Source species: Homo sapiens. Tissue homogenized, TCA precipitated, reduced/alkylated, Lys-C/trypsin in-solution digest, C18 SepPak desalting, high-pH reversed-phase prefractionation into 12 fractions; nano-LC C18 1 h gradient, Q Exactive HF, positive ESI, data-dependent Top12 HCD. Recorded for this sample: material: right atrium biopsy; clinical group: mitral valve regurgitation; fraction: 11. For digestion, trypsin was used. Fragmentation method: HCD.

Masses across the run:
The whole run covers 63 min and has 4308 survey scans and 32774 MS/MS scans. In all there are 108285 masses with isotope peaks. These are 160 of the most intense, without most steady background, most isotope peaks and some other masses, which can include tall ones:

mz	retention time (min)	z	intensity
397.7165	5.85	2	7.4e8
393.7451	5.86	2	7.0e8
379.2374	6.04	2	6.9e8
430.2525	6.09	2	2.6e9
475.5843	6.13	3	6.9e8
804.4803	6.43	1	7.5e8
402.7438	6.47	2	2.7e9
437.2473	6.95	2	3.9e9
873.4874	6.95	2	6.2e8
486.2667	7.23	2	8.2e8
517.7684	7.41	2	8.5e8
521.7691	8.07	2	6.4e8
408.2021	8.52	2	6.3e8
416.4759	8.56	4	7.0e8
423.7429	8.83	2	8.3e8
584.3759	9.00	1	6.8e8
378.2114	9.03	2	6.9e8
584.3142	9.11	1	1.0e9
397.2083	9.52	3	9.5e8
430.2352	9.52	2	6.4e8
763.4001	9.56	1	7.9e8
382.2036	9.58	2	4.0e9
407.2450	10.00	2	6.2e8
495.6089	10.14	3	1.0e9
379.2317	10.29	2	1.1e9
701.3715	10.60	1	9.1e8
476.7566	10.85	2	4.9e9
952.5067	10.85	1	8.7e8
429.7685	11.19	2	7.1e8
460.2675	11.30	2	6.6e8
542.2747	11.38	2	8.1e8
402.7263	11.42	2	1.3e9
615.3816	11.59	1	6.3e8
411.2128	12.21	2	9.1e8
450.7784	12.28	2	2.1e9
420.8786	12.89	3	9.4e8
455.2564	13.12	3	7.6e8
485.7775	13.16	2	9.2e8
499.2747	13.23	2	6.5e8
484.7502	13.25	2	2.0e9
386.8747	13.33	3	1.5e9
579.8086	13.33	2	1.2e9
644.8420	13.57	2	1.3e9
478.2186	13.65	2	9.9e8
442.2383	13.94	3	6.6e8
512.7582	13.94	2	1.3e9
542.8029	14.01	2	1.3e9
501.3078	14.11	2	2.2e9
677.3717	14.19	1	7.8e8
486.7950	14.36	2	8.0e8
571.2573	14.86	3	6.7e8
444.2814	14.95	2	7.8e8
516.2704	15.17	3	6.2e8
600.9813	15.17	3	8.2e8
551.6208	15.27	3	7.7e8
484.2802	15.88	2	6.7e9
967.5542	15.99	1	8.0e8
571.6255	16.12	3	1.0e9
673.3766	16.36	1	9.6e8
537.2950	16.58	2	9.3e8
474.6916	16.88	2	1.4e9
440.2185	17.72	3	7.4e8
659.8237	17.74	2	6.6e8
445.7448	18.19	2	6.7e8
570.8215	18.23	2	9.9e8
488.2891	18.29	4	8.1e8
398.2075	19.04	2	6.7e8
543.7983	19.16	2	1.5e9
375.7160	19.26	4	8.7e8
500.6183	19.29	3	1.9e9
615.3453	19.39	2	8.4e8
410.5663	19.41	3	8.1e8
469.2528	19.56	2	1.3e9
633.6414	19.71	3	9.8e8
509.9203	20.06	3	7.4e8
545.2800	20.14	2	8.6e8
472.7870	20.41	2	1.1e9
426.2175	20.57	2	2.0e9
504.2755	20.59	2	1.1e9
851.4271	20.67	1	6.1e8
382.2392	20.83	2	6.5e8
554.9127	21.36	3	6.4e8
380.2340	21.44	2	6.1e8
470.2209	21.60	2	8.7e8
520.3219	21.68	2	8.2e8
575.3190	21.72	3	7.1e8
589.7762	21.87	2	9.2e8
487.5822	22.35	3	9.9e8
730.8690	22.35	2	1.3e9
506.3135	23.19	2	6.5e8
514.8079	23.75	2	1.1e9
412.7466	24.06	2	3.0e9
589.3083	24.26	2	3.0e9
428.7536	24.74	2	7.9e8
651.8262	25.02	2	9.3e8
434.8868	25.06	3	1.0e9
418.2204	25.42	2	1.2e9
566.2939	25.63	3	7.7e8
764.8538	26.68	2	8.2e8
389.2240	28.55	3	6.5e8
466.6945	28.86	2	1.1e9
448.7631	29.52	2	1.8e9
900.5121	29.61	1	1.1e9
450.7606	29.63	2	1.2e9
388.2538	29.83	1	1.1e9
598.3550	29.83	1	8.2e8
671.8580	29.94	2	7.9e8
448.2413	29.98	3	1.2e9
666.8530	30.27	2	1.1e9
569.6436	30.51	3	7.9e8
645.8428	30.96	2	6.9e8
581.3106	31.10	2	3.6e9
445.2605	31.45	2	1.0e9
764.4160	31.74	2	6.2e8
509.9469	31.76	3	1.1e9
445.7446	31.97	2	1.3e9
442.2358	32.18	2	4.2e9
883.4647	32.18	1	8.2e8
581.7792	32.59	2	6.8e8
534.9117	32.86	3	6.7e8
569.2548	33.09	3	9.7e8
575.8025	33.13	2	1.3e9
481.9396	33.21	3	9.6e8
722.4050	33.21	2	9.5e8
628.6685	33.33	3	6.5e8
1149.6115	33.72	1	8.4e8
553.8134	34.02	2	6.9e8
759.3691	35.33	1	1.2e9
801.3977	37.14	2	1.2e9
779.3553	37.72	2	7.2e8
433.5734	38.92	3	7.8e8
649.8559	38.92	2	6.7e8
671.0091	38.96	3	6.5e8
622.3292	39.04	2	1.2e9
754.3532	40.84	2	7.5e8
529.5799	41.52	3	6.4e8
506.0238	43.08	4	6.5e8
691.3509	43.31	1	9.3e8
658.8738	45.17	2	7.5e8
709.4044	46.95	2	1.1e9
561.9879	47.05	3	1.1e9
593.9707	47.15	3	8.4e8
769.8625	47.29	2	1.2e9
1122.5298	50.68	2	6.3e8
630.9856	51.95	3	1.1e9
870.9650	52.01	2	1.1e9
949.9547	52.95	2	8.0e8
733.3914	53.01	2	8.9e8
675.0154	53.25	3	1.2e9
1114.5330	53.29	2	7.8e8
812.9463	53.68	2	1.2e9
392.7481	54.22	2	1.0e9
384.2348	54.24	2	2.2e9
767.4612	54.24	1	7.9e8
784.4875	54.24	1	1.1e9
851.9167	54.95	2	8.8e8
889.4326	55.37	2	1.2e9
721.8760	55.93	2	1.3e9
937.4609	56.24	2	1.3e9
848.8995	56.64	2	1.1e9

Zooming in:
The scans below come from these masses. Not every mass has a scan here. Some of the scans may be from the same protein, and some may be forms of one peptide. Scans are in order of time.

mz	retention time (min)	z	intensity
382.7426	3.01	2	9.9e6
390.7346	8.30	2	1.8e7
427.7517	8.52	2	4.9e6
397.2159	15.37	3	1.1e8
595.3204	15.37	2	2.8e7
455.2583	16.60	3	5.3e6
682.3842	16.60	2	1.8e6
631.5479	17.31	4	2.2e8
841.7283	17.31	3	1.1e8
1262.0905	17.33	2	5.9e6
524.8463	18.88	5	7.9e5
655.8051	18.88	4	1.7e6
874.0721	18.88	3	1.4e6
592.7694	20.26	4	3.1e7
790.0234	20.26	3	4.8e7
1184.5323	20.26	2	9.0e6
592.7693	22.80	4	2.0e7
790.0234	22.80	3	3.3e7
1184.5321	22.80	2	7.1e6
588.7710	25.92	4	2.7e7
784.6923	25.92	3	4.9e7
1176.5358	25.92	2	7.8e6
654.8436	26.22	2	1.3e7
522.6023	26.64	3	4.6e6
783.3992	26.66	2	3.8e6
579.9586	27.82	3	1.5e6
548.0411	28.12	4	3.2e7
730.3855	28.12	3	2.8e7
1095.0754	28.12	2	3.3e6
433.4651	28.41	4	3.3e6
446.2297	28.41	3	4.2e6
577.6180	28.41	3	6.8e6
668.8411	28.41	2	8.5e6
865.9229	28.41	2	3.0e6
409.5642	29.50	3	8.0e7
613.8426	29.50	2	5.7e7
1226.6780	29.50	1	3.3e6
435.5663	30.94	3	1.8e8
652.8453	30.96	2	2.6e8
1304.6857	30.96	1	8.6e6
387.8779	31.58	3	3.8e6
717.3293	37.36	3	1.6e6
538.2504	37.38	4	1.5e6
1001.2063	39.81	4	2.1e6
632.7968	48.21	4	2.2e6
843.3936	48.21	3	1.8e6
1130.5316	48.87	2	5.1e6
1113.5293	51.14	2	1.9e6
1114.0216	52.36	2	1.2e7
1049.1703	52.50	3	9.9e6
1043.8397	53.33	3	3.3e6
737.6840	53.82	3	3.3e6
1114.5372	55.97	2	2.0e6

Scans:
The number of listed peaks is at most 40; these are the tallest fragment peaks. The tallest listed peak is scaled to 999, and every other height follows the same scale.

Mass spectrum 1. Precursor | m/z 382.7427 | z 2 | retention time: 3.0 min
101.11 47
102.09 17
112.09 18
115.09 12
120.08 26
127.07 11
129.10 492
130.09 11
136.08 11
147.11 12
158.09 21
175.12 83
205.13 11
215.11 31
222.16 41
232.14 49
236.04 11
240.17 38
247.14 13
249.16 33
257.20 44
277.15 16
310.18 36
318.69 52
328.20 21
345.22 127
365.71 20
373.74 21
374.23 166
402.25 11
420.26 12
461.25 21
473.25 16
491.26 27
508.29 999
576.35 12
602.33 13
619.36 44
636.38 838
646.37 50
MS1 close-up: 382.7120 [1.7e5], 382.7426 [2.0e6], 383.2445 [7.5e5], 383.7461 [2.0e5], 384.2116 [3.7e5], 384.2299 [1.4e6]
Top hit: KGPPPIR
P(correct): 0.35
From: Breast cancer anti-estrogen resistance protein 3 (BCAR3, O75815), if the peptide is right
Interpreted peaks: 101.11 = a1, 112.09 = Imm-R-NH3, 158.09 = y1-NH3, 175.12 = y1, 310.18 = y6-NH3^2, 318.69 = y6^2, 373.74 = precursor-H2O^2, 374.23 = precursor-NH3^2, 619.36 = y6-NH3, 636.38 = y6

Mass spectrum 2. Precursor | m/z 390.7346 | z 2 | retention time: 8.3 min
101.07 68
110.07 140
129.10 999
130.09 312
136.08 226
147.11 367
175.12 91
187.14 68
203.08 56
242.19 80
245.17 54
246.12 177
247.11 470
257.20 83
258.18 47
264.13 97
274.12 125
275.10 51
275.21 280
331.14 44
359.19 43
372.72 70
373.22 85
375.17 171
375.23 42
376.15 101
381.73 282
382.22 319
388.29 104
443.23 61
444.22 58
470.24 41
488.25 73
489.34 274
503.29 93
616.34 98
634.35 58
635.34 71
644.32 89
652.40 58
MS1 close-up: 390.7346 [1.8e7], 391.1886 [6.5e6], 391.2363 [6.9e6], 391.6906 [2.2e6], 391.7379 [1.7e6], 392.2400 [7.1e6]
Top hit: GSFLTKK
P(correct): 0.35
Lower-ranked matches: SFGTLKK 0.25
The evidence is split between these peptides.
Interpreted peaks under the best match: 129.10 = y1-H2O, 130.09 = y1-NH3, 147.11 = y1, 245.17 = y4^2, 257.20 = y2-H2O, 258.18 = y2-NH3, 264.13 = a3, 274.12 = b3-H2O, 275.21 = y2, 381.73 = precursor-H2O^2, 382.22 = precursor-NH3^2, 488.25 = b5-H2O, 489.34 = y4, 616.34 = b6-H2O

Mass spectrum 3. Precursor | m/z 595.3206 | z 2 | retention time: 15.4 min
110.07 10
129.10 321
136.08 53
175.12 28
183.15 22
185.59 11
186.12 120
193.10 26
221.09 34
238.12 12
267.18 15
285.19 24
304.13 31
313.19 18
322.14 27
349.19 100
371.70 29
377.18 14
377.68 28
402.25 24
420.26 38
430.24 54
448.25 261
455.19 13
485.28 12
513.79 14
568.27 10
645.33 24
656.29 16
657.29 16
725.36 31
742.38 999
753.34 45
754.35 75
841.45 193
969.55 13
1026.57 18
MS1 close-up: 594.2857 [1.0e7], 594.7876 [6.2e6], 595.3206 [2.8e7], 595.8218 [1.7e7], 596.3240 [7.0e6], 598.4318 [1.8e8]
Top hit: YGKVPNENIR
P(correct): 0.99
From: Histone-lysine N-methyltransferase SMYD1 (SMYD1, Q8NB12)
Interpreted peaks: 136.08 = Imm-Y, 175.12 = y1, 186.12 = internal GK, 193.10 = a2, 221.09 = b2, 285.19 = internal GKV, 349.19 = b3, 371.70 = y6^2, 402.25 = y3, 420.26 = a4, 430.24 = b4-H2O, 448.25 = b4, 455.19 = internal PNEN, 485.28 = y8^2, 513.79 = y9^2, 568.27 = internal PNENI, 645.33 = y5, 725.36 = y6-NH3, 742.38 = y6, 841.45 = y7, 969.55 = y8, 1026.57 = y9

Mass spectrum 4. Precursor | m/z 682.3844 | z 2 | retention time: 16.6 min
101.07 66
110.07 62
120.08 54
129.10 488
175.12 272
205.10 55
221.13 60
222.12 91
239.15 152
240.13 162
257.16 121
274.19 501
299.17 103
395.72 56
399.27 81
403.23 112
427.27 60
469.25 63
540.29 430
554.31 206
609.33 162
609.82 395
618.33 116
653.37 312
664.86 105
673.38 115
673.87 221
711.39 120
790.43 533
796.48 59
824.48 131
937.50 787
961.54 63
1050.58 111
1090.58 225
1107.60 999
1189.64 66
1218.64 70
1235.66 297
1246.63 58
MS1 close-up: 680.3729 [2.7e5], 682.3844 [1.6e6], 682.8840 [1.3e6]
Top hit: KQGIFHIHEVR
P(correct): 0.99
From: Acyl-coenzyme A thioesterase 9, mitochondrial (ACOT9, Q9Y305)
Interpreted peaks: 101.07 = Imm-Q, 110.07 = Imm-H, 120.08 = Imm-F, 175.12 = y1, 239.15 = b2-H2O, 240.13 = b2-NH3, 257.16 = b2, 274.19 = y2, 299.17 = internal QGI, 395.72 = y6^2, 399.27 = a4, 403.23 = y3, 427.27 = b4, 469.25 = y7^2, 540.29 = y4, 554.31 = y9^2, 609.33 = y10-H2O^2, 609.82 = y10-NH3^2, 618.33 = y10^2, 653.37 = y5, 673.38 = precursor-H2O^2, 673.87 = precursor-NH3^2, 711.39 = b6, 790.43 = y6, 796.48 = a7, 824.48 = b7, 937.50 = y7, 961.54 = b8, 1050.58 = y8, 1090.58 = b9, 1107.60 = y9, 1189.64 = b10, 1218.64 = y10-NH3, 1235.66 = y10

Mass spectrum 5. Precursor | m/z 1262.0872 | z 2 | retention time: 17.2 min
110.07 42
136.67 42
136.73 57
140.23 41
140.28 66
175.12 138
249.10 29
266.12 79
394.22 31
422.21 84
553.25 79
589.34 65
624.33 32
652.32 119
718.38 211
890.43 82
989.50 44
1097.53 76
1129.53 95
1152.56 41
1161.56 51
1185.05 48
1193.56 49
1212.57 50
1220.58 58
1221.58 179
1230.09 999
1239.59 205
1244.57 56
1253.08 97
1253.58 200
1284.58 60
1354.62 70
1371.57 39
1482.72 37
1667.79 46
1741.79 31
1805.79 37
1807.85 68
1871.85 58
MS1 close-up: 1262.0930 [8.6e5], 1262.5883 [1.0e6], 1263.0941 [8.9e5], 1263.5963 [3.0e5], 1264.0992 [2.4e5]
Top hit: HQGVMVGM(+15.99)GQKDSYVGDEAQSKR
P(correct): 0.99
From: Actin, alpha cardiac muscle 1 (ACTC1, P68032) (or a close relative)
Interpreted peaks: 110.07 = Imm-H, 175.12 = y1, 249.10 = b2-NH3, 266.12 = b2, 394.22 = a4, 422.21 = b4, 553.25 = b5, 589.34 = y5, 624.33 = a6, 652.32 = b6, 718.38 = y6, 890.43 = y8, 989.50 = y9, 1097.53 = y21-CH4SO^2, 1129.53 = y21^2, 1152.56 = y10, 1161.56 = y22-CH4SO^2, 1185.05 = y22-NH3^2, 1193.56 = y22^2, 1220.58 = b12-CH4SO, 1221.58 = y11-H2O, 1230.09 = precursor-CH4SO^2, 1239.59 = y11, 1253.08 = precursor-H2O^2, 1253.58 = precursor-NH3^2, 1284.58 = b12, 1354.62 = y12, 1482.72 = y13, 1667.79 = y15, 1741.79 = b17-CH4SO, 1805.79 = b17, 1807.85 = y17-CH4SO, 1871.85 = y17

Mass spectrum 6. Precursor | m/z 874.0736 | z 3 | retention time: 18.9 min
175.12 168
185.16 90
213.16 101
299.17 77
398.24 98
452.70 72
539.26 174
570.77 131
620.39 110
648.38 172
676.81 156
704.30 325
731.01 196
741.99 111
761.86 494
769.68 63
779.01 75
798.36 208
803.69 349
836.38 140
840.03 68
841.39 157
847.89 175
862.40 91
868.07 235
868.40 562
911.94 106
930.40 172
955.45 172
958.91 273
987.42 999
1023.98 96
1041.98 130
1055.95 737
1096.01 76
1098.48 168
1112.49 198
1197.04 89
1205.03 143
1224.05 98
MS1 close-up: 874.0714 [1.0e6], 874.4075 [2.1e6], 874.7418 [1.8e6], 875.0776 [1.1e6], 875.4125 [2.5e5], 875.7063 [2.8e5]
Top hit: LNSDGSHSKGDGIPDRFSGSSSGAER
P(correct): 0.90
From: Immunoglobulin lambda variable 4-69 (IGLV4-69, A0A075B6H9)
Interpreted peaks: 175.12 = y1, 570.77 = y11^2, 676.81 = y13^2, 761.86 = y15^2, 798.36 = y24^3, 836.38 = y25^3, 847.89 = y17^2, 868.07 = precursor-H2O^3, 868.40 = precursor-NH3^3, 911.94 = y18^2, 955.45 = y19^2, 1023.98 = y20^2, 1096.01 = y22^2, 1098.48 = b11, 1197.04 = y24^2

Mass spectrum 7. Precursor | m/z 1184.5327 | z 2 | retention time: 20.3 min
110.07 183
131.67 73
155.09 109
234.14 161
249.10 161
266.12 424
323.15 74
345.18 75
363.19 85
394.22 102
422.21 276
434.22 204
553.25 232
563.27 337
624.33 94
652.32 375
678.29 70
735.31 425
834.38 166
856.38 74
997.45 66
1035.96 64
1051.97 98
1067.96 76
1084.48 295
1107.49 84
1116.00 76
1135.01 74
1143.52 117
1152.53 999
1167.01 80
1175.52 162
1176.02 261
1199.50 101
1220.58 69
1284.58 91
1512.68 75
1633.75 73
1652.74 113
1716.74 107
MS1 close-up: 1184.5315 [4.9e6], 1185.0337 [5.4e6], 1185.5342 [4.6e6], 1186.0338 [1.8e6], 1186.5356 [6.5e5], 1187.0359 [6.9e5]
Relative to scan 5, this peptide measures about 155.11 Da lighter. Recurring here: scan 5's b2, b4, b5, b6 and b12. Moved by the same mass: that scan's y5 to 434.22 (y4 here), y6 to 563.27 (y5 here), y8 to 735.31 (y7 here), y9 to 834.38 (y8 here), y10 to 997.45 (y9 here).
Top hit: HQGVMVGM(+15.99)GQKDSYVGDEAQ(+0.98)SK
P(correct): 0.99
From: Actin, alpha cardiac muscle 1 (ACTC1, P68032) (or a close relative)
Interpreted peaks: 110.07 = Imm-H, 234.14 = y2, 249.10 = b2-NH3, 266.12 = b2, 323.15 = b3, 345.18 = y3-H2O, 363.19 = y3, 394.22 = a4, 422.21 = b4, 434.22 = y4, 553.25 = b5, 563.27 = y5, 624.33 = a6, 652.32 = b6, 678.29 = y6, 735.31 = y7, 834.38 = y8, 856.38 = b8, 997.45 = y9, 1051.97 = y20^2, 1067.96 = b20^2, 1084.48 = y10, 1107.49 = y21-NH3^2, 1116.00 = y21^2, 1152.53 = b11-NH3, 1175.52 = precursor-H2O^2, 1176.02 = precursor-NH3^2, 1199.50 = y11, 1220.58 = b12-CH4SO, 1284.58 = b12, 1512.68 = y14, 1633.75 = b15, 1652.74 = y16-CH4SO, 1716.74 = y16

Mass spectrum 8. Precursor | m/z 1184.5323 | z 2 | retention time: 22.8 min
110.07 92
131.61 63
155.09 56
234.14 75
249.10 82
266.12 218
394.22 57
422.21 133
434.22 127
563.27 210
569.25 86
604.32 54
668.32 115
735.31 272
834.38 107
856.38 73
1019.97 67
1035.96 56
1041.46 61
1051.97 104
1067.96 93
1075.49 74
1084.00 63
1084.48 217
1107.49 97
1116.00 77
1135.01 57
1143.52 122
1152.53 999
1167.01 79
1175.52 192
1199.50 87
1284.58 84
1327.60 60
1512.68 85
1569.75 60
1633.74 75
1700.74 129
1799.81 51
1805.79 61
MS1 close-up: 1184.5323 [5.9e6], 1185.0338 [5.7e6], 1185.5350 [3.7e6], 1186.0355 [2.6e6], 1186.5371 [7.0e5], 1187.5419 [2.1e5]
The same precursor as scan 7, but 3 min later. A modification may sit on another residue here, which would move the fragments between the two sites. The peaks in common include scan 7's y5, y7, y8, y10, y11, y14, y20^2 and y21^2.
Top hit: HQGVM(+15.99)VGMGQKDSYVGDEAQ(+0.98)SK
P(correct): 0.95
From: Actin, alpha cardiac muscle 1 (ACTC1, P68032) (or a close relative)
Interpreted peaks: 110.07 = Imm-H, 234.14 = y2, 249.10 = b2-NH3, 266.12 = b2, 394.22 = a4, 422.21 = b4, 434.22 = y4, 563.27 = y5, 569.25 = b5, 604.32 = b6-CH4SO, 668.32 = b6, 735.31 = y7, 834.38 = y8, 856.38 = b8, 1019.97 = y20-CH4SO^2, 1041.46 = b10, 1051.97 = y20^2, 1067.96 = b20^2, 1084.00 = y21-CH4SO^2, 1084.48 = y10, 1107.49 = y21-NH3^2, 1116.00 = y21^2, 1152.53 = b11-NH3, 1175.52 = precursor-H2O^2, 1199.50 = y11, 1284.58 = b12, 1327.60 = y12, 1512.68 = y14, 1569.75 = b15-CH4SO, 1633.74 = b15, 1700.74 = y16, 1799.81 = y17, 1805.79 = b17

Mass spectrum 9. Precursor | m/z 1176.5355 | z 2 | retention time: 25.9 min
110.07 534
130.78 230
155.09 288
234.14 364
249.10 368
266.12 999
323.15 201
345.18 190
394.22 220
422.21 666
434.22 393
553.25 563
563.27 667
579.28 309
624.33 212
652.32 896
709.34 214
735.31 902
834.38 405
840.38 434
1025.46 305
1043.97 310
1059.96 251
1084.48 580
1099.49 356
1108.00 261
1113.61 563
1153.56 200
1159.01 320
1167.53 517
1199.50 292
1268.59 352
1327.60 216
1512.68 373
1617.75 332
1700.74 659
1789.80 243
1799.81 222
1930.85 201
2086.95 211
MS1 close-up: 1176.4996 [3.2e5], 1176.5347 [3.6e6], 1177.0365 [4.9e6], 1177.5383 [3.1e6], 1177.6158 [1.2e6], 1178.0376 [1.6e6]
Against scan 8, the neutral mass is about 15.99 Da lighter. Recurring here: scan 8's y7, y8, y10, y11, y12, y14, y16 and y17. Moved by the same mass: scan 8's b5 to 553.25, b6 to 652.32, b8 to 840.38, b10 to 1025.46, b12 to 1268.59.
Top hit: HQGVMVGMGQKDSYVGDEAQ(+0.98)SK
P(correct): 0.98
From: Actin, alpha cardiac muscle 1 (ACTC1, P68032) (or a close relative)
Interpreted peaks: 110.07 = Imm-H, 234.14 = y2, 249.10 = b2-NH3, 266.12 = b2, 323.15 = b3, 345.18 = y3-H2O, 394.22 = a4, 422.21 = b4, 434.22 = y4, 553.25 = b5, 563.27 = y5, 624.33 = a6, 652.32 = b6, 709.34 = b7, 735.31 = y7, 834.38 = y8, 840.38 = b8, 1025.46 = b10, 1043.97 = y20^2, 1059.96 = b20^2, 1084.48 = y10, 1099.49 = y21-NH3^2, 1108.00 = y21^2, 1153.56 = b11, 1167.53 = precursor-H2O^2, 1199.50 = y11, 1268.59 = b12, 1327.60 = y12, 1512.68 = y14, 1617.75 = b15, 1700.74 = y16, 1789.80 = b17, 1799.81 = y17, 1930.85 = y18, 2086.95 = y20

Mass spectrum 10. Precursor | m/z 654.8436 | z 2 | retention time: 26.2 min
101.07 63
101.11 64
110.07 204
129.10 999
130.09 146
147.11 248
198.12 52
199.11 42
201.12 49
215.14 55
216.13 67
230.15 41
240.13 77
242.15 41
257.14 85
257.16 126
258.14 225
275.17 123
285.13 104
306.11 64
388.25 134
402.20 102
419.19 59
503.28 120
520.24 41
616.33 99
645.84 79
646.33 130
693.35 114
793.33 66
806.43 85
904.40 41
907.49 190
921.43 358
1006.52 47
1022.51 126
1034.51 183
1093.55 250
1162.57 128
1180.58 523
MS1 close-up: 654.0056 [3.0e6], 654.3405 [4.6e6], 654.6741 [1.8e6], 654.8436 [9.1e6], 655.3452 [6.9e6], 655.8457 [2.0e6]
Top hit: KSADTLW(+3.99)DIQK
P(correct): 0.90
From: L-lactate dehydrogenase B chain (LDHB, P07195)
Interpreted peaks: 101.07 = Imm-Q, 101.11 = a1, 129.10 = y1-H2O, 130.09 = y1-NH3, 147.11 = y1, 198.12 = b2-H2O, 199.11 = b2-NH3, 215.14 = internal TL, 216.13 = b2, 242.15 = internal IQ, 257.16 = y2-H2O, 258.14 = y2-NH3, 275.17 = y2, 306.11 = internal W(+3.99)D, 388.25 = y3, 402.20 = b4, 419.19 = internal LW(+3.99)D, 503.28 = y4, 520.24 = internal DTLW(+3.99), 616.33 = b6, 645.84 = precursor-H2O^2, 646.33 = precursor-NH3^2, 693.35 = y5, 904.40 = b8-NH3, 907.49 = y7, 921.43 = b8, 1006.52 = a9, 1022.51 = y8, 1034.51 = b9, 1093.55 = y9, 1162.57 = b10, 1180.58 = y10

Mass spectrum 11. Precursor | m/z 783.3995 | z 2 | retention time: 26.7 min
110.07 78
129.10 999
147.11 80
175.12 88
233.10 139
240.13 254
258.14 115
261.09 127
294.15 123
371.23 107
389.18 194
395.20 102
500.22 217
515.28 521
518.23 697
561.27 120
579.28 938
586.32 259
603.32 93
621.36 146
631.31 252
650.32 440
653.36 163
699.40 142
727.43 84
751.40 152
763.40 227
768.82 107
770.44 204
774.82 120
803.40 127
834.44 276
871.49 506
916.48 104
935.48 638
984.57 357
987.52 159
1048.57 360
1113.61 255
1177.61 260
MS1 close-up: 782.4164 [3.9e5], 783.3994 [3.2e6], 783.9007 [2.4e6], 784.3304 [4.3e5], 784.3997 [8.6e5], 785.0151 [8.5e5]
Top hit: MQ(+0.98)KEITALAPSTM(+15.99)K
P(correct): 0.99
From: Actin, alpha cardiac muscle 1 (ACTC1, P68032) (or a close relative)
Interpreted peaks: 129.10 = y1-H2O, 147.11 = y1, 233.10 = a2, 258.14 = internal Q(+0.98)K, 261.09 = b2, 294.15 = y2, 371.23 = internal KEI, 389.18 = b3, 395.20 = y3, 500.22 = b4-H2O, 515.28 = y5-CH4SO, 518.23 = b4, 561.27 = y5-H2O, 579.28 = y5, 586.32 = y6-CH4SO, 603.32 = a5, 621.36 = y12-CH4SO^2, 631.31 = b5, 650.32 = y6, 653.36 = y12^2, 699.40 = y7-CH4SO, 751.40 = precursor-CH4SO^2, 763.40 = y7, 770.44 = y8-CH4SO, 803.40 = b7, 834.44 = y8, 871.49 = y9-CH4SO, 916.48 = b8, 935.48 = y9, 984.57 = y10-CH4SO, 987.52 = b9, 1048.57 = y10, 1113.61 = y11-CH4SO, 1177.61 = y11

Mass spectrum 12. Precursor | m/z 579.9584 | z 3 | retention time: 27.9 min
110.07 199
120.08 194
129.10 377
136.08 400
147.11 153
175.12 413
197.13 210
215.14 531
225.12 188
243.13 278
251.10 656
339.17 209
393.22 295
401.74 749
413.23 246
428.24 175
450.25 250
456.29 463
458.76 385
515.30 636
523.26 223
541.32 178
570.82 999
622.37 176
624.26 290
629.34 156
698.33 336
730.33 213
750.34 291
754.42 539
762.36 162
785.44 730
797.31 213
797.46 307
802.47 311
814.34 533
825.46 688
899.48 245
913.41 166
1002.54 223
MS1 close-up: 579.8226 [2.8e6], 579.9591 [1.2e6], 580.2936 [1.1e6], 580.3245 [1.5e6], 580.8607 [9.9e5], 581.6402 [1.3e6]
Top hit: SRVLPSNAVW(+3.99)M(+15.99)ENSK
P(correct): 0.90
From: Acyl-coenzyme A thioesterase 9, mitochondrial (ACOT9, Q9Y305)
Interpreted peaks: 129.10 = y1-H2O, 147.11 = y1, 413.23 = b8^2, 456.29 = b4, 622.37 = b6-H2O, 624.26 = y5, 698.33 = y12^2, 750.34 = y6-CH4SO, 754.42 = b7, 797.31 = y6-NH3, 797.46 = a8, 814.34 = y6, 825.46 = b8, 913.41 = y7

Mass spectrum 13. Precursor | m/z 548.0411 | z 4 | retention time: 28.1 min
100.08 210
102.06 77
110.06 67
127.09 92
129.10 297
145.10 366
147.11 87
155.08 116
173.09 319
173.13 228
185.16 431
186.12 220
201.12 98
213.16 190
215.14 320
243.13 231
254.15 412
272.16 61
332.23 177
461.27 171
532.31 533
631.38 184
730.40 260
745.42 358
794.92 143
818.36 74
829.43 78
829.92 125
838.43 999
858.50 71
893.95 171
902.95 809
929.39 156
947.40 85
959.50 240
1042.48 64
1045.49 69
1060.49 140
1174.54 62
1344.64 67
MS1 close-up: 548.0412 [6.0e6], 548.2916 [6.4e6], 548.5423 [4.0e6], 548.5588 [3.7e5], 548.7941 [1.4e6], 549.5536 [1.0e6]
Top hit: ATVLESEGTRESAINVAEGKK
P(correct): 0.99
From: Stomatin-like protein 2, mitochondrial (STOML2, Q9UJZ1)
Interpreted peaks: 102.06 = Imm-E, 129.10 = y1-H2O, 145.10 = a2, 147.11 = y1, 155.08 = b2-H2O, 173.09 = b2, 173.13 = internal TV-CO, 185.16 = internal VL-CO, 186.12 = internal GK, 201.12 = internal TV, 213.16 = internal VL, 215.14 = internal LE-CO, 243.13 = internal LE, 254.15 = b3-H2O, 272.16 = b3, 332.23 = y3, 461.27 = y4, 532.31 = y5, 631.38 = y6, 730.40 = y14^2, 745.42 = y7, 794.92 = y15^2, 829.43 = b16^2, 829.92 = y16-NH3^2, 838.43 = y16^2, 858.50 = y8, 893.95 = y17-H2O^2, 902.95 = y17^2, 959.50 = y18^2

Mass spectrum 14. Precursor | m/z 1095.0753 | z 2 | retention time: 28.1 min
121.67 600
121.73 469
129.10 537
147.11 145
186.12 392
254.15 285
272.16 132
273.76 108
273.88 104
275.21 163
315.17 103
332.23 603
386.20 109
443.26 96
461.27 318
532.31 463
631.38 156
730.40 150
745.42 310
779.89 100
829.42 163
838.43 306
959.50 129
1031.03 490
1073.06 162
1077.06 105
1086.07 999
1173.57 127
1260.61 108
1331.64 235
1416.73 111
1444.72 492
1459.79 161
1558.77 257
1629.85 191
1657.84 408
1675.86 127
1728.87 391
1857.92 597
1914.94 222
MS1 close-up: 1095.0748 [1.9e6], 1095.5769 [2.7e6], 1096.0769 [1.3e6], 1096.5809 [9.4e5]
Same neutral mass as scan 13, in a different charge state and at about the same time. The peaks in common include scan 13's y3, y4, y5, y6, y7, y14^2, y16^2 and y18^2.
Top hit: ATVLESEGTRESAINVAEGKK
P(correct): 0.99
From: Stomatin-like protein 2, mitochondrial (STOML2, Q9UJZ1)
Interpreted peaks: 129.10 = y1-H2O, 147.11 = y1, 186.12 = internal GK, 254.15 = b3-H2O, 272.16 = b3, 275.21 = y2, 315.17 = internal EGK, 332.23 = y3, 386.20 = internal SAIN, 443.26 = y4-H2O, 461.27 = y4, 532.31 = y5, 631.38 = y6, 730.40 = y14^2, 745.42 = y7, 779.89 = b15^2, 829.42 = b16^2, 838.43 = y16^2, 959.50 = y18^2, 1086.07 = precursor-H2O^2, 1173.57 = b11, 1260.61 = b12, 1331.64 = b13, 1416.73 = a14, 1444.72 = b14, 1459.79 = y14, 1558.77 = b15, 1629.85 = a16, 1657.84 = b16, 1675.86 = y16, 1728.87 = b17, 1857.92 = b18, 1914.94 = b19

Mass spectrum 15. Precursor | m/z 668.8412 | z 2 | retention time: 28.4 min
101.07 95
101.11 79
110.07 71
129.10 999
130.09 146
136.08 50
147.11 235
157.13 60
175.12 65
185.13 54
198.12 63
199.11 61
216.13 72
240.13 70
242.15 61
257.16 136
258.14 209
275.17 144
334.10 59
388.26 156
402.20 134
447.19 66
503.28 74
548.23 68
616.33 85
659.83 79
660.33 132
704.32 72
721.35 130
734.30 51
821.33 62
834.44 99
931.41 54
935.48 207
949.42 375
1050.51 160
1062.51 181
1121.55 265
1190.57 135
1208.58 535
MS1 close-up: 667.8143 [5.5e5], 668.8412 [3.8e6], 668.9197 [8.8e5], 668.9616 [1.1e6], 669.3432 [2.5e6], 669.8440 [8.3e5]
Relative to scan 10, this peptide measures about 28.00 Da heavier. Shared peaks include that scan's b2, b4, b6, y1, y2, y3 and y4. Moved by the same mass: scan 10's b8 to 949.42, b9 to 1062.51, b10 to 1190.57, y5 to 721.35, y7 to 935.48.
Top hit: KSADTLW(+31.99)DIQK
P(correct): 0.90
From: L-lactate dehydrogenase B chain (LDHB, P07195)
Interpreted peaks: 101.07 = Imm-Q, 101.11 = a1, 129.10 = y1-H2O, 130.09 = y1-NH3, 147.11 = y1, 198.12 = b2-H2O, 199.11 = b2-NH3, 216.13 = b2, 242.15 = internal IQ, 257.16 = y2-H2O, 258.14 = y2-NH3, 275.17 = y2, 334.10 = internal W(+31.99)D, 388.26 = y3, 402.20 = b4, 447.19 = internal LW(+31.99)D, 503.28 = y4, 548.23 = internal DTLW(+31.99), 616.33 = b6, 659.83 = precursor-H2O^2, 660.33 = precursor-NH3^2, 704.32 = y5-NH3, 721.35 = y5, 834.44 = y6, 931.41 = b8-H2O, 935.48 = y7, 949.42 = b8, 1050.51 = y8, 1062.51 = b9, 1121.55 = y9, 1190.57 = b10, 1208.58 = y10

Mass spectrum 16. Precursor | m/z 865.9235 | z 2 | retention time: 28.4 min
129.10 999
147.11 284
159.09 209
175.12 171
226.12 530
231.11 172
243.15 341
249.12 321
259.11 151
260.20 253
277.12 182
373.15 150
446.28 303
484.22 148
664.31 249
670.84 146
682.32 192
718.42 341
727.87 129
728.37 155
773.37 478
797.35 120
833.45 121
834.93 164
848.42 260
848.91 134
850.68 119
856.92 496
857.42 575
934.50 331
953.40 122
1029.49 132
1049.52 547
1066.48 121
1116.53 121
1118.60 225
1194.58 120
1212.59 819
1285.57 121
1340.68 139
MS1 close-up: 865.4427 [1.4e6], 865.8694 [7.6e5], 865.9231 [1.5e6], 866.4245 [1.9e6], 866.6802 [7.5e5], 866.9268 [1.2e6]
Top hit: EFNKYDTDGSKWIK
P(correct): 0.99
From: Actin-related protein 3 (ACTR3, P61158)
Interpreted peaks: 129.10 = y1-H2O, 147.11 = y1, 159.09 = Imm-W, 243.15 = internal NK, 249.12 = a2, 259.11 = b2-H2O, 260.20 = y2, 277.12 = b2, 373.15 = b3-H2O, 446.28 = y3, 664.31 = b5-H2O, 670.84 = y11^2, 682.32 = b5, 718.42 = y6, 727.87 = y12^2, 728.37 = y12^2 iso1, 797.35 = b6, 833.45 = y7, 856.92 = precursor-H2O^2, 857.42 = precursor-H2O^2 iso1, 934.50 = y8, 1049.52 = y9, 1194.58 = y10-H2O, 1212.59 = y10, 1285.57 = b11, 1340.68 = y11

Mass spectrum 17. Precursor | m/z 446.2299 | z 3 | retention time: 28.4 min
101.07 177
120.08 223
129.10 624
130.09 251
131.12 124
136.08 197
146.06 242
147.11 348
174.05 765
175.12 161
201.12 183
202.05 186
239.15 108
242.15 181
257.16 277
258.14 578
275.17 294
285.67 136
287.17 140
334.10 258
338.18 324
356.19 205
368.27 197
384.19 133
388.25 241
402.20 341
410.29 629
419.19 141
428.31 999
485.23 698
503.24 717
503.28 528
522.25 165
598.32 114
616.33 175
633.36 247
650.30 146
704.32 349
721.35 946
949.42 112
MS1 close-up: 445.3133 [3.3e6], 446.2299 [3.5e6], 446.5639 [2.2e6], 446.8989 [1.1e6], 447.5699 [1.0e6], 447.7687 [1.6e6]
The same neutral mass as scan 15, at another charge and at about the same time. Shared peaks include that scan's b4, b6, b8, y1, y2, y3, y4 and y5.
Top hit: KSADTLW(+31.99)DIQK
P(correct): 0.90
From: L-lactate dehydrogenase B chain (LDHB, P07195)
Interpreted peaks: 101.07 = Imm-Q, 129.10 = y1-H2O, 130.09 = y1-NH3, 147.11 = y1, 242.15 = internal IQ, 257.16 = y2-H2O, 258.14 = y2-NH3, 275.17 = y2, 287.17 = b3, 334.10 = internal W(+31.99)D, 384.19 = b4-H2O, 388.25 = y3, 402.20 = b4, 485.23 = b5-H2O, 503.24 = b5, 503.28 = y4, 598.32 = b6-H2O, 616.33 = b6, 704.32 = y5-NH3, 721.35 = y5, 949.42 = b8

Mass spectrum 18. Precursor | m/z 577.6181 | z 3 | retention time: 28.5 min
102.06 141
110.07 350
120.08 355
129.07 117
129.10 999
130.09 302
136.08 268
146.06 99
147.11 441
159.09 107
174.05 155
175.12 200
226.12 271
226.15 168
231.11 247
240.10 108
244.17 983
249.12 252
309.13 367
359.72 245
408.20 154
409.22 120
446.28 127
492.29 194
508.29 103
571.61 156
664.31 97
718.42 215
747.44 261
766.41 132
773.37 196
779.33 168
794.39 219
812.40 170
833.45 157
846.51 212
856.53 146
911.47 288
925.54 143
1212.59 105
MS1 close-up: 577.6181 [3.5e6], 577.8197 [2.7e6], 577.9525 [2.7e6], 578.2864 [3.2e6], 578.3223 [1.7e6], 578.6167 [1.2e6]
Same neutral mass as scan 16, at another charge and at about the same time. Shared peaks include scan 16's y1, y3, y6, y7 and y10.
Top hit: EFNKYDTDGSKWIK
P(correct): 0.90
From: Actin-related protein 3 (ACTR3, P61158)
Interpreted peaks: 102.06 = a1, 120.08 = Imm-F, 129.10 = y1-H2O, 130.09 = y1-NH3, 136.08 = Imm-Y, 147.11 = y1, 159.09 = Imm-W, 249.12 = a2, 359.72 = y6^2, 446.28 = y3, 571.61 = precursor-H2O^3, 664.31 = b5-H2O, 718.42 = y6, 779.33 = b6-H2O, 833.45 = y7, 1212.59 = y10

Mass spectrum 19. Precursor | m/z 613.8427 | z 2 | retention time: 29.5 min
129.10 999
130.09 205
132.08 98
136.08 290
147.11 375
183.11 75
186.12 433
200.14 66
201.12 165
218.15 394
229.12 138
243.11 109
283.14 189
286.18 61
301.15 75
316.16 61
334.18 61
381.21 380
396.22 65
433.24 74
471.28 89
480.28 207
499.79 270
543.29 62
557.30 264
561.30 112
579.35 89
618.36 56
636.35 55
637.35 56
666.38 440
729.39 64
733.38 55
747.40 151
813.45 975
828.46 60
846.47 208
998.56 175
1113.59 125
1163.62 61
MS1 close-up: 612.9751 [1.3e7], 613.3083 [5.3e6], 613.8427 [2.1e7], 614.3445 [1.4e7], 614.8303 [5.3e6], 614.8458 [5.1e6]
Top hit: LDGKFSVVYAK
P(correct): 0.99
From: Alpha-2-HS-glycoprotein (AHSG, P02765)
Interpreted peaks: 129.10 = y1-H2O, 130.09 = y1-NH3, 136.08 = Imm-Y, 147.11 = y1, 186.12 = internal GK, 200.14 = y2-H2O, 201.12 = a2, 218.15 = y2, 229.12 = b2, 286.18 = internal SVV, 301.15 = internal DGK, 316.16 = internal FSV-H2O, 334.18 = internal FSV, 381.21 = y3, 396.22 = b4-H2O, 433.24 = internal FSVV, 471.28 = y8^2, 480.28 = y4, 499.79 = y9^2, 543.29 = b5-H2O, 557.30 = y10^2, 561.30 = b5, 579.35 = y5, 666.38 = y6, 729.39 = b7-H2O, 747.40 = b7, 813.45 = y7, 828.46 = b8-H2O, 846.47 = b8, 998.56 = y9, 1113.59 = y10

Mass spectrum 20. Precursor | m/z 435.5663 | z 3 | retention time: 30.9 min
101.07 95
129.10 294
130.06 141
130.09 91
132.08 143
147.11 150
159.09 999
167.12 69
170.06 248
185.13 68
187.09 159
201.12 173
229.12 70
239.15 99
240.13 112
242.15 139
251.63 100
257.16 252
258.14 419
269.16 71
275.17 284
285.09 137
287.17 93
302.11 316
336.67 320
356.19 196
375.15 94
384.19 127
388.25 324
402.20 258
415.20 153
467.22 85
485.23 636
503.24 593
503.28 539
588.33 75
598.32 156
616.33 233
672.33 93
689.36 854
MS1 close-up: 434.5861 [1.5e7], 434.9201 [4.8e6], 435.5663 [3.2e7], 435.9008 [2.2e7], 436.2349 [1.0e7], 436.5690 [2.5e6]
Relative to scan 10, this peptide measures about 4.00 Da lighter. Shared peaks include that scan's b4, b6, y1, y2, y3 and y4. Shifted by that mass: scan 10's y5 to 689.36.
Top hit: KSADTLWDIQK
P(correct): 0.99
From: L-lactate dehydrogenase B chain (LDHB, P07195)
Interpreted peaks: 101.07 = Imm-Q, 129.10 = y1-H2O, 130.09 = y1-NH3, 147.11 = y1, 159.09 = Imm-W, 201.12 = internal DI-CO, 229.12 = internal DI, 242.15 = internal IQ, 257.16 = y2-H2O, 258.14 = y2-NH3, 269.16 = b3-H2O, 275.17 = y2, 287.17 = b3, 302.11 = internal WD, 336.67 = y5-NH3^2, 375.15 = internal SADT, 384.19 = b4-H2O, 388.25 = y3, 402.20 = b4, 415.20 = internal LWD, 485.23 = b5-H2O, 503.24 = b5, 503.28 = y4, 588.33 = a6, 598.32 = b6-H2O, 616.33 = b6, 672.33 = y5-NH3, 689.36 = y5

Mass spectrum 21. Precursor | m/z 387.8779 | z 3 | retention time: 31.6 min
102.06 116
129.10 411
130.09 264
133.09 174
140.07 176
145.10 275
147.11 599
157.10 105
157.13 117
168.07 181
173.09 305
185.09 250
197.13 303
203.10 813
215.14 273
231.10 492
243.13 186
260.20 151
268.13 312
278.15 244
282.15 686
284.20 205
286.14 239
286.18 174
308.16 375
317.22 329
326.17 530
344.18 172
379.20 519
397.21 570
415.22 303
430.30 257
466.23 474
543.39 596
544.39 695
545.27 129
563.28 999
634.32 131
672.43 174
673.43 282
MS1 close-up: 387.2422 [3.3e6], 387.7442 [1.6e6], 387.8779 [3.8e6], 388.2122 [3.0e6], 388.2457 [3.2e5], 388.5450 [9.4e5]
Top hit: EITALAPSTMK
P(correct): 0.99
From: Actin, alpha cardiac muscle 1 (ACTC1, P68032) (or a close relative)
Interpreted peaks: 102.06 = a1, 129.10 = y1-H2O, 130.09 = y1-NH3, 145.10 = internal TA-CO, 147.11 = y1, 157.10 = internal PS-CO, 173.09 = internal TA, 185.09 = internal PS, 215.14 = a2, 243.13 = b2, 268.13 = internal PST-H2O, 278.15 = y2, 282.15 = y5^2, 286.14 = internal PST, 286.18 = internal ITA, 326.17 = b3-H2O, 344.18 = b3, 379.20 = y3, 397.21 = b4-H2O, 415.22 = b4, 466.23 = y4, 545.27 = y5-H2O, 563.28 = y5, 634.32 = y6

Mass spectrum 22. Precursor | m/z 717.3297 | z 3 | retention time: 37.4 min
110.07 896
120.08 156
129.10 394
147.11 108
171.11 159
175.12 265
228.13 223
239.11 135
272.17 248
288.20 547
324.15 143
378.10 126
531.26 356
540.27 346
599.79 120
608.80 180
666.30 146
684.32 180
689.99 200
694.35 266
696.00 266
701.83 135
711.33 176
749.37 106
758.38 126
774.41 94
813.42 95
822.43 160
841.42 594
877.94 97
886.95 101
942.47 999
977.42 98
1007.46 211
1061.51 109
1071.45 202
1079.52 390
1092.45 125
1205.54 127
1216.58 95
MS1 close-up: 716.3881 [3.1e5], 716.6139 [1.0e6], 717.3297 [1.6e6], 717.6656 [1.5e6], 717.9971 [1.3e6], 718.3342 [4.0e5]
Top hit: DDM(+15.99)EKIWHHTFYNELR
P(correct): 0.99
From: Actin, alpha cardiac muscle 1 (ACTC1, P68032) (or a close relative)
Interpreted peaks: 110.07 = Imm-H, 120.08 = Imm-F, 175.12 = y1, 239.11 = internal HT, 288.20 = y2, 324.15 = internal WH, 378.10 = b3, 531.26 = y8-H2O^2, 540.27 = y8^2, 599.79 = y9-H2O^2, 608.80 = y9^2, 684.32 = b6-CH4SO, 694.35 = y5, 696.00 = precursor-CH4SO^3, 701.83 = y10^2, 711.33 = precursor-H2O^3, 749.37 = y11-H2O^2, 758.38 = y11^2, 813.42 = y12-H2O^2, 822.43 = y12^2, 841.42 = y6, 877.94 = y13-H2O^2, 886.95 = y13^2, 942.47 = y7, 1007.46 = b8-CH4SO, 1061.51 = y8-H2O, 1071.45 = b8, 1079.52 = y8, 1216.58 = y9

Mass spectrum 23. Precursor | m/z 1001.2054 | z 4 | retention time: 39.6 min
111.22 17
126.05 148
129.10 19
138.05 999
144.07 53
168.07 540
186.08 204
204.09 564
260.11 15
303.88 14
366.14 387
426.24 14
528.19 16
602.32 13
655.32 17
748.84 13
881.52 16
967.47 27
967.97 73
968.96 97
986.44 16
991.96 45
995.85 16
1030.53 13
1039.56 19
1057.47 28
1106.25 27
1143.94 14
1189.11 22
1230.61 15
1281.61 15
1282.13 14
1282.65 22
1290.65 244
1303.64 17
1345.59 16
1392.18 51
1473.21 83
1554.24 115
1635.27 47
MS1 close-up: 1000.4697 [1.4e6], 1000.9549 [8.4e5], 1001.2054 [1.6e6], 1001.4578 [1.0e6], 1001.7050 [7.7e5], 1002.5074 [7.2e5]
Top hit: VC(+57.02)QDC(+57.02)PLLAPLN(+1622.58)DTRVVHAAK isolated at M+2
P(correct): 0.90
From: Alpha-2-HS-glycoprotein (AHSG, P02765)
Interpreted peaks: 129.10 = y1-H2O, 138.05 = HexNAc fragment oxonium, 144.07 = HexNAc fragment oxonium, 168.07 = HexNAc-2H2O oxonium, 186.08 = HexNAc-H2O oxonium, 204.09 = HexNAc oxonium, 260.11 = b2, 366.14 = HexHexNAc oxonium, 426.24 = y4, 528.19 = Hex2HexNAc oxonium, 881.52 = y8, 967.97 = b17-NH3^2, 986.44 = b8, 1057.47 = b9, 1189.11 = Y0^2, 1290.65 = Y1^2, 1392.18 = Y2^2, 1473.21 = Y3^2, 1554.24 = Y4^2, 1635.27 = Y5^2

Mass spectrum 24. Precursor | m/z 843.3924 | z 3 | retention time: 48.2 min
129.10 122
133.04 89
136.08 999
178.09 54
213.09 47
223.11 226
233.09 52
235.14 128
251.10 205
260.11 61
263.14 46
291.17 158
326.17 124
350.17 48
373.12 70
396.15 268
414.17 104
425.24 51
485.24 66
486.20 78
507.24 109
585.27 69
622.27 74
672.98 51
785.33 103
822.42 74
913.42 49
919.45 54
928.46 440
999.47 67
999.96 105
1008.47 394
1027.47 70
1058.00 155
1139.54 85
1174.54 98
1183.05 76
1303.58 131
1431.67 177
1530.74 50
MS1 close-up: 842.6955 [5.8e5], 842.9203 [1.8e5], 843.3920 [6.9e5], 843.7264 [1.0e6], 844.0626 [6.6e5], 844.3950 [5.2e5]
Top hit: YSYVC(+57.02)PDLVKEFNKYDTDGSK
P(correct): 0.99
From: Actin-related protein 3 (ACTR3, P61158)
Interpreted peaks: 129.10 = y1-H2O, 133.04 = Imm-C(cam), 136.08 = Imm-Y, 213.09 = internal PD, 223.11 = a2, 233.09 = b2-H2O, 235.14 = internal YV-CO, 251.10 = b2, 260.11 = internal VC(+57.02), 263.14 = internal YV, 291.17 = y3, 326.17 = internal PDL, 350.17 = internal SYV, 373.12 = internal C(+57.02)PD, 396.15 = b3-H2O, 414.17 = b3, 425.24 = internal PDLV, 486.20 = internal C(+57.02)PDL, 507.24 = y5, 622.27 = y6, 785.33 = y7, 822.42 = y14^2, 913.42 = y8, 919.45 = y16-H2O^2, 928.46 = y16^2, 999.47 = y17-H2O^2, 999.96 = y17-NH3^2, 1008.47 = y17^2, 1027.47 = y9, 1058.00 = y18^2, 1139.54 = y19^2, 1174.54 = y10, 1183.05 = y20^2, 1303.58 = y11, 1431.67 = y12, 1530.74 = y13

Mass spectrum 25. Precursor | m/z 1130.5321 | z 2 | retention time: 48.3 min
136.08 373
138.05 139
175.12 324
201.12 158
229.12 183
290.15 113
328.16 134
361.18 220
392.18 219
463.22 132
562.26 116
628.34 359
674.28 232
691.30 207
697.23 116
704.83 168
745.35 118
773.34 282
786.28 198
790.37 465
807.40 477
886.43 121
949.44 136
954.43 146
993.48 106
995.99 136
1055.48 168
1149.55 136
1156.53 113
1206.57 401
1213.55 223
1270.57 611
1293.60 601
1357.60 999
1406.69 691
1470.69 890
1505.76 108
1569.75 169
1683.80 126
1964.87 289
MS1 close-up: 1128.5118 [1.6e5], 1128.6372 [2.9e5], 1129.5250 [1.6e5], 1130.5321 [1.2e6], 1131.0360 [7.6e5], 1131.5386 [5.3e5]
Top hit: no reliable match

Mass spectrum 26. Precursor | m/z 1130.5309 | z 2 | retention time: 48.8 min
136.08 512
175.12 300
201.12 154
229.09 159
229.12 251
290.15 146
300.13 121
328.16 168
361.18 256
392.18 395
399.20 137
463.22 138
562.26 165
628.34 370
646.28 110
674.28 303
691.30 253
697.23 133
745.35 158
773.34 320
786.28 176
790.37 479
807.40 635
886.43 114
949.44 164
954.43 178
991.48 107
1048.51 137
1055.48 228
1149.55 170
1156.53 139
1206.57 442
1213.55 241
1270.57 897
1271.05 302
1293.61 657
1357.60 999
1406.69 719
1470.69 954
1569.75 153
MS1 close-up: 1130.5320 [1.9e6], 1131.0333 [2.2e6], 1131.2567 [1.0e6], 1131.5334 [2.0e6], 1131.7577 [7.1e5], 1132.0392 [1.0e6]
Top hit: unknown

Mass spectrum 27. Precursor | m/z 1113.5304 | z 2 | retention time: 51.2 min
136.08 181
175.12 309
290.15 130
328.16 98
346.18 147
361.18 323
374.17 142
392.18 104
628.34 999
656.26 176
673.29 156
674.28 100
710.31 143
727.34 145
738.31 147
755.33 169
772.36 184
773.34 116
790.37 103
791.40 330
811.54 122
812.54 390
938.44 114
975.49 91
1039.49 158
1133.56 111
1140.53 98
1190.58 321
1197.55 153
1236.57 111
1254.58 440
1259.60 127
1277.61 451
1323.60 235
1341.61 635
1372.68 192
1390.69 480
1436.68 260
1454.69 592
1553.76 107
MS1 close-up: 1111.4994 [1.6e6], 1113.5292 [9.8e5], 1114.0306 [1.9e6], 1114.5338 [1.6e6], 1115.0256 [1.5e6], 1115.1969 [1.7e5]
Top hit: D(-18.01)LYANNVLSGGTTM(+15.99)YPGIADR
P(correct): 0.70
From: Actin, alpha cardiac muscle 1 (ACTC1, P68032) (or a close relative), if the peptide is right
Interpreted peaks: 136.08 = Imm-Y, 175.12 = y1, 290.15 = y2, 328.16 = internal NNV, 346.18 = a3, 361.18 = y3, 374.17 = b3, 628.34 = y6, 656.26 = b6-NH3, 673.29 = b6, 755.33 = b7-NH3, 772.36 = b7, 791.40 = y7, 938.44 = y8, 975.49 = y9-CH4SO, 1039.49 = y9, 1133.56 = y11-CH4SO, 1140.53 = y10, 1190.58 = y12-CH4SO, 1197.55 = y11, 1236.57 = y12-H2O, 1254.58 = y12, 1277.61 = y13-CH4SO, 1323.60 = y13-H2O, 1341.61 = y13, 1390.69 = y14-CH4SO, 1436.68 = y14-H2O, 1454.69 = y14, 1553.76 = y15

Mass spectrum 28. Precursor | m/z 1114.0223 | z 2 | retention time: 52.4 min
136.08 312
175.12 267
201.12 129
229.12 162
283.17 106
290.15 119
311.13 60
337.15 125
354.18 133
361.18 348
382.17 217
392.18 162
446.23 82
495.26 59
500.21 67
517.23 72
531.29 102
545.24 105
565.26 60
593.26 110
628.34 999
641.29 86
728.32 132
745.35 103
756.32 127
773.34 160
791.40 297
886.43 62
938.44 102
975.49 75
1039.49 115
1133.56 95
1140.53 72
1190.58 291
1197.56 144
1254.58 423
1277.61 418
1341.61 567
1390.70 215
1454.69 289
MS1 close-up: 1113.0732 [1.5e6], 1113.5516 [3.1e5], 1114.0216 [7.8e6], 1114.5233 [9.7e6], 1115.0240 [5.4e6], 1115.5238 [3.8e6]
Top hit: DLYAN(-17.03)NVLSGGTTM(+15.99)YPGIADR
P(correct): 0.35
Lower-ranked matches: DLYANN(-17.03)VLSGGTTM(+15.99)YPGIADR 0.35
Positional isomers that this scan does not fully resolve.
From: Actin, alpha cardiac muscle 1 (ACTC1, P68032) (or a close relative), if the peptide is right
Interpreted peaks under the best match: 136.08 = Imm-Y, 175.12 = y1, 201.12 = a2, 229.12 = b2, 290.15 = y2, 311.13 = internal N(-17.03)NV, 361.18 = y3, 382.17 = internal AN(-17.03)NV, 392.18 = b3, 531.29 = y5, 628.34 = y6, 745.35 = a7, 756.32 = b7-NH3, 773.34 = b7, 791.40 = y7, 886.43 = b8, 938.44 = y8, 975.49 = y9-CH4SO, 1039.49 = y9, 1133.56 = y11-CH4SO, 1140.53 = y10, 1190.58 = y12-CH4SO, 1197.56 = y11, 1254.58 = y12, 1277.61 = y13-CH4SO, 1341.61 = y13, 1390.70 = y14-CH4SO, 1454.69 = y14

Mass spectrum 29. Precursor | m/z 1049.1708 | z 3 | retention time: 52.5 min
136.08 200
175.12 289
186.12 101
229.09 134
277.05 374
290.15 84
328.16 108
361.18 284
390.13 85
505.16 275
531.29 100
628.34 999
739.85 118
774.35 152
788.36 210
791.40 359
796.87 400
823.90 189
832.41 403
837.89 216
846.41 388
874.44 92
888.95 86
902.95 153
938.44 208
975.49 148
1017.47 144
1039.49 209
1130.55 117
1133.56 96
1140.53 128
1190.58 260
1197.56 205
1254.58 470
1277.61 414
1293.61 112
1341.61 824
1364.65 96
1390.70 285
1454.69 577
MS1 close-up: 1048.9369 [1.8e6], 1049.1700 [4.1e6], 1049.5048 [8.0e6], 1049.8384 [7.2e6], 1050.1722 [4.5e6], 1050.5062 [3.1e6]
Top hit: not identified

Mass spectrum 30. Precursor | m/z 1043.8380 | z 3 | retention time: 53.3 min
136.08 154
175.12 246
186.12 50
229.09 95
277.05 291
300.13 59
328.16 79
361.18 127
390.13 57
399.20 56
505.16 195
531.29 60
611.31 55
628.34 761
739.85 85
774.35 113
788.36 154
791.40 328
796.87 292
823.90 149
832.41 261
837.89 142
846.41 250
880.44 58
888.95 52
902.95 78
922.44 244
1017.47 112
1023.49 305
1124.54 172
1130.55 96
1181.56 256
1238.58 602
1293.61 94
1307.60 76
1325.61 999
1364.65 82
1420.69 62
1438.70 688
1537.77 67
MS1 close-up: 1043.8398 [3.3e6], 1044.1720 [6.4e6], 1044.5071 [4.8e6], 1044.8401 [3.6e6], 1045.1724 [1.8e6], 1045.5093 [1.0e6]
Top hit: unidentified

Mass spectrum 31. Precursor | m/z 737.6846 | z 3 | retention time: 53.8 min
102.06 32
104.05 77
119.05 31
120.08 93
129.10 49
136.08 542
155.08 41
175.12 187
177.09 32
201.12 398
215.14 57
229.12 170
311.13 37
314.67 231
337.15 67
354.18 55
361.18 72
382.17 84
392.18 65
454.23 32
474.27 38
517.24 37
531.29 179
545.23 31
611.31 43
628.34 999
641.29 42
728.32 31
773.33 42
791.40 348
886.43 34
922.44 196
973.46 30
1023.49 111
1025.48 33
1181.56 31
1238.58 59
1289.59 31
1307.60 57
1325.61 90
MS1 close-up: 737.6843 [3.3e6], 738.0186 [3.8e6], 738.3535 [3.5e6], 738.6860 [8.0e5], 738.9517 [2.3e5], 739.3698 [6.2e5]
Top hit: DLYAN(-17.03)NVLSGGTTMYPGIADR
P(correct): 0.35
Lower-ranked matches: DLYANN(-17.03)VLSGGTTMYPGIADR 0.35
Positional isomers that this scan does not fully resolve.
From: Actin, alpha cardiac muscle 1 (ACTC1, P68032) (or a close relative), if the peptide is right
Interpreted peaks under the best match: 104.05 = Imm-M, 136.08 = Imm-Y, 155.08 = internal PG, 175.12 = y1, 201.12 = a2, 229.12 = b2, 311.13 = internal N(-17.03)NV, 314.67 = y6^2, 361.18 = y3, 382.17 = internal AN(-17.03)NV, 392.18 = b3, 454.23 = internal PGIAD, 474.27 = y4, 531.29 = y5, 611.31 = y6-NH3, 628.34 = y6, 791.40 = y7, 886.43 = b8, 922.44 = y8, 973.46 = b9, 1023.49 = y9, 1181.56 = y11, 1238.58 = y12, 1289.59 = b13, 1307.60 = y13-H2O, 1325.61 = y13

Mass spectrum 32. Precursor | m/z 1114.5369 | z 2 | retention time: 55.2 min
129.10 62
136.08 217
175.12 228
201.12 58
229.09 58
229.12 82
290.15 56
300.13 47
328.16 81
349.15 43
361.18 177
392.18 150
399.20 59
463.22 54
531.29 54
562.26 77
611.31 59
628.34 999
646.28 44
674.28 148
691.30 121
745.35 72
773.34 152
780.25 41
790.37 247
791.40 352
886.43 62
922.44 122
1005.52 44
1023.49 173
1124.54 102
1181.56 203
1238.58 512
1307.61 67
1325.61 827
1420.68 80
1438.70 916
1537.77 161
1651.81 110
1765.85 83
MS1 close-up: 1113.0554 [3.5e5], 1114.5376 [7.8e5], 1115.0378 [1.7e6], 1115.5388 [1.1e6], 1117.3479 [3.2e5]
Top hit: DLYANNVLSGGTTMYPGIADR
P(correct): 0.99
From: Actin, alpha cardiac muscle 1 (ACTC1, P68032) (or a close relative)
Interpreted peaks: 136.08 = Imm-Y, 175.12 = y1, 201.12 = a2, 229.09 = internal NN, 229.12 = b2, 290.15 = y2, 300.13 = internal ANN, 328.16 = internal NNV, 349.15 = internal YAN, 361.18 = y3, 392.18 = b3, 399.20 = internal ANNV, 463.22 = b4, 531.29 = y5, 611.31 = y6-NH3, 628.34 = y6, 674.28 = b6-NH3, 691.30 = b6, 773.34 = b7-NH3, 790.37 = b7, 791.40 = y7, 886.43 = b8-NH3, 922.44 = y8, 1023.49 = y9, 1124.54 = y10, 1181.56 = y11, 1238.58 = y12, 1307.61 = y13-H2O, 1325.61 = y13, 1420.68 = y14-H2O, 1438.70 = y14, 1537.77 = y15, 1651.81 = y16, 1765.85 = y17

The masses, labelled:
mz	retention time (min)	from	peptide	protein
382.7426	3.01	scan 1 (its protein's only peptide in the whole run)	KGPPPIR (only a guess)	BCAR3, if the peptide is right (rests on one peptide)
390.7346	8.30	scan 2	GSFLTKK (only a guess)	-
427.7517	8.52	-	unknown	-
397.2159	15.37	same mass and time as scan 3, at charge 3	YGKVPNENIR	SMYD1
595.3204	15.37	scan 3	YGKVPNENIR	SMYD1
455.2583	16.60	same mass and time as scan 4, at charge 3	KQGIFHIHEVR	ACOT9
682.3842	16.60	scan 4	KQGIFHIHEVR	ACOT9
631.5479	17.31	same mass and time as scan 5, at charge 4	HQGVMVGM(+15.99)GQKDSYVGDEAQSKR	ACTC1 (or a close relative)
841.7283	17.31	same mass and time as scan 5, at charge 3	HQGVMVGM(+15.99)GQKDSYVGDEAQSKR	ACTC1 (or a close relative)
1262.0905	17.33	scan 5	HQGVMVGM(+15.99)GQKDSYVGDEAQSKR	ACTC1 (or a close relative)
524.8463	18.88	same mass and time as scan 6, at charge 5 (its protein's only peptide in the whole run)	LNSDGSHSKGDGIPDRFSGSSSGAER	IGLV4-69 (rests on one peptide)
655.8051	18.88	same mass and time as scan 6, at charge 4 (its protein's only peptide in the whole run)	LNSDGSHSKGDGIPDRFSGSSSGAER	IGLV4-69 (rests on one peptide)
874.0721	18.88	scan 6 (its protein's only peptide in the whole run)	LNSDGSHSKGDGIPDRFSGSSSGAER	IGLV4-69 (rests on one peptide)
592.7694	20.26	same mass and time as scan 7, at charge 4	HQGVMVGM(+15.99)GQKDSYVGDEAQ(+0.98)SK	ACTC1 (or a close relative)
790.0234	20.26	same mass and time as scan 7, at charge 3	HQGVMVGM(+15.99)GQKDSYVGDEAQ(+0.98)SK	ACTC1 (or a close relative)
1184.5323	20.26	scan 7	HQGVMVGM(+15.99)GQKDSYVGDEAQ(+0.98)SK	ACTC1 (or a close relative)
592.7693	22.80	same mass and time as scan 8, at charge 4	HQGVM(+15.99)VGMGQKDSYVGDEAQ(+0.98)SK	ACTC1 (or a close relative)
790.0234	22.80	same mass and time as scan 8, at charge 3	HQGVM(+15.99)VGMGQKDSYVGDEAQ(+0.98)SK	ACTC1 (or a close relative)
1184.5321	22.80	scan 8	HQGVM(+15.99)VGMGQKDSYVGDEAQ(+0.98)SK	ACTC1 (or a close relative)
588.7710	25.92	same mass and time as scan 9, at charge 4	HQGVMVGMGQKDSYVGDEAQ(+0.98)SK	ACTC1 (or a close relative)
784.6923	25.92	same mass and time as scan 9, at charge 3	HQGVMVGMGQKDSYVGDEAQ(+0.98)SK	ACTC1 (or a close relative)
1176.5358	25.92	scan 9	HQGVMVGMGQKDSYVGDEAQ(+0.98)SK	ACTC1 (or a close relative)
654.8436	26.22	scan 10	KSADTLW(+3.99)DIQK	LDHB
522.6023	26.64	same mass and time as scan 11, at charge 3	MQ(+0.98)KEITALAPSTM(+15.99)K	ACTC1 (or a close relative)
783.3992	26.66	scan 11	MQ(+0.98)KEITALAPSTM(+15.99)K	ACTC1 (or a close relative)
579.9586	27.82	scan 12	SRVLPSNAVW(+3.99)M(+15.99)ENSK	ACOT9
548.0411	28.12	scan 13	ATVLESEGTRESAINVAEGKK	STOML2
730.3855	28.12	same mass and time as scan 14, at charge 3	ATVLESEGTRESAINVAEGKK	STOML2
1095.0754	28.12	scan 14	ATVLESEGTRESAINVAEGKK	STOML2
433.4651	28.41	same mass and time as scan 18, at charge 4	EFNKYDTDGSKWIK	ACTR3
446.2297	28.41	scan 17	KSADTLW(+31.99)DIQK	LDHB
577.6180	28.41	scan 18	EFNKYDTDGSKWIK	ACTR3
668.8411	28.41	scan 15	KSADTLW(+31.99)DIQK	LDHB
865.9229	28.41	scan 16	EFNKYDTDGSKWIK	ACTR3
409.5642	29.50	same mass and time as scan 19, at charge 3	LDGKFSVVYAK	AHSG
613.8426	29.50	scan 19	LDGKFSVVYAK	AHSG
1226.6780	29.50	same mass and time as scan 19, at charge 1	LDGKFSVVYAK	AHSG
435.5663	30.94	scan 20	KSADTLWDIQK	LDHB
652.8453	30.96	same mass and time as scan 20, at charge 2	KSADTLWDIQK	LDHB
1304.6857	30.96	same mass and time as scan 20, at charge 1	KSADTLWDIQK	LDHB
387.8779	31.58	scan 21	EITALAPSTMK	ACTC1 (or a close relative)
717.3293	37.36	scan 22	DDM(+15.99)EKIWHHTFYNELR	ACTC1 (or a close relative)
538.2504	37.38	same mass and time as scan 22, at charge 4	DDM(+15.99)EKIWHHTFYNELR	ACTC1 (or a close relative)
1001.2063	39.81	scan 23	VC(+57.02)QDC(+57.02)PLLAPLN(+1622.58)DTRVVHAAK isolated at M+2	AHSG
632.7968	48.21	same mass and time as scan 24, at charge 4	YSYVC(+57.02)PDLVKEFNKYDTDGSK	ACTR3
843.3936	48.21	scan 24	YSYVC(+57.02)PDLVKEFNKYDTDGSK	ACTR3
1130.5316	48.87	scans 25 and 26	unknown	-
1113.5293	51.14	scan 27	D(-18.01)LYANNVLSGGTTM(+15.99)YPGIADR (uncertain)	ACTC1 (or a close relative), if the peptide is right
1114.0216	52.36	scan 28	DLYAN(-17.03)NVLSGGTTM(+15.99)YPGIADR (only a guess)	ACTC1 (or a close relative), if the peptide is right
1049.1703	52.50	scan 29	unknown	-
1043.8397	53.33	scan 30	unknown	-
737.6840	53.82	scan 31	DLYAN(-17.03)NVLSGGTTMYPGIADR (only a guess)	ACTC1 (or a close relative), if the peptide is right
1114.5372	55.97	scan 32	DLYANNVLSGGTTMYPGIADR	ACTC1 (or a close relative)

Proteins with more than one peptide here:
- Scans 4 and 12: 2 peptides of Acyl-coenzyme A thioesterase 9, mitochondrial (ACOT9, Q9Y305). These scans cover residues 31-41 and 278-292 of its 439 residues.
- Scans 5, 7, 8, 9, 11, 21, 22 and 32: 6 peptides of Actin, alpha cardiac muscle 1 (ACTC1, P68032). These scans cover residues 42-64, 82-97 and 294-328 of its 377 residues. Each could also come from a close relative. Scans 27, 28 and 31 may belong here too.
- Scans 16, 18 and 24: 2 peptides of Actin-related protein 3 (ACTR3, P61158). These scans cover residues 231-254 of its 418 residues.
- Scans 19 and 23: 2 peptides of Alpha-2-HS-glycoprotein (AHSG, P02765). These scans cover residues 121-131 and 145-165 of its 367 residues.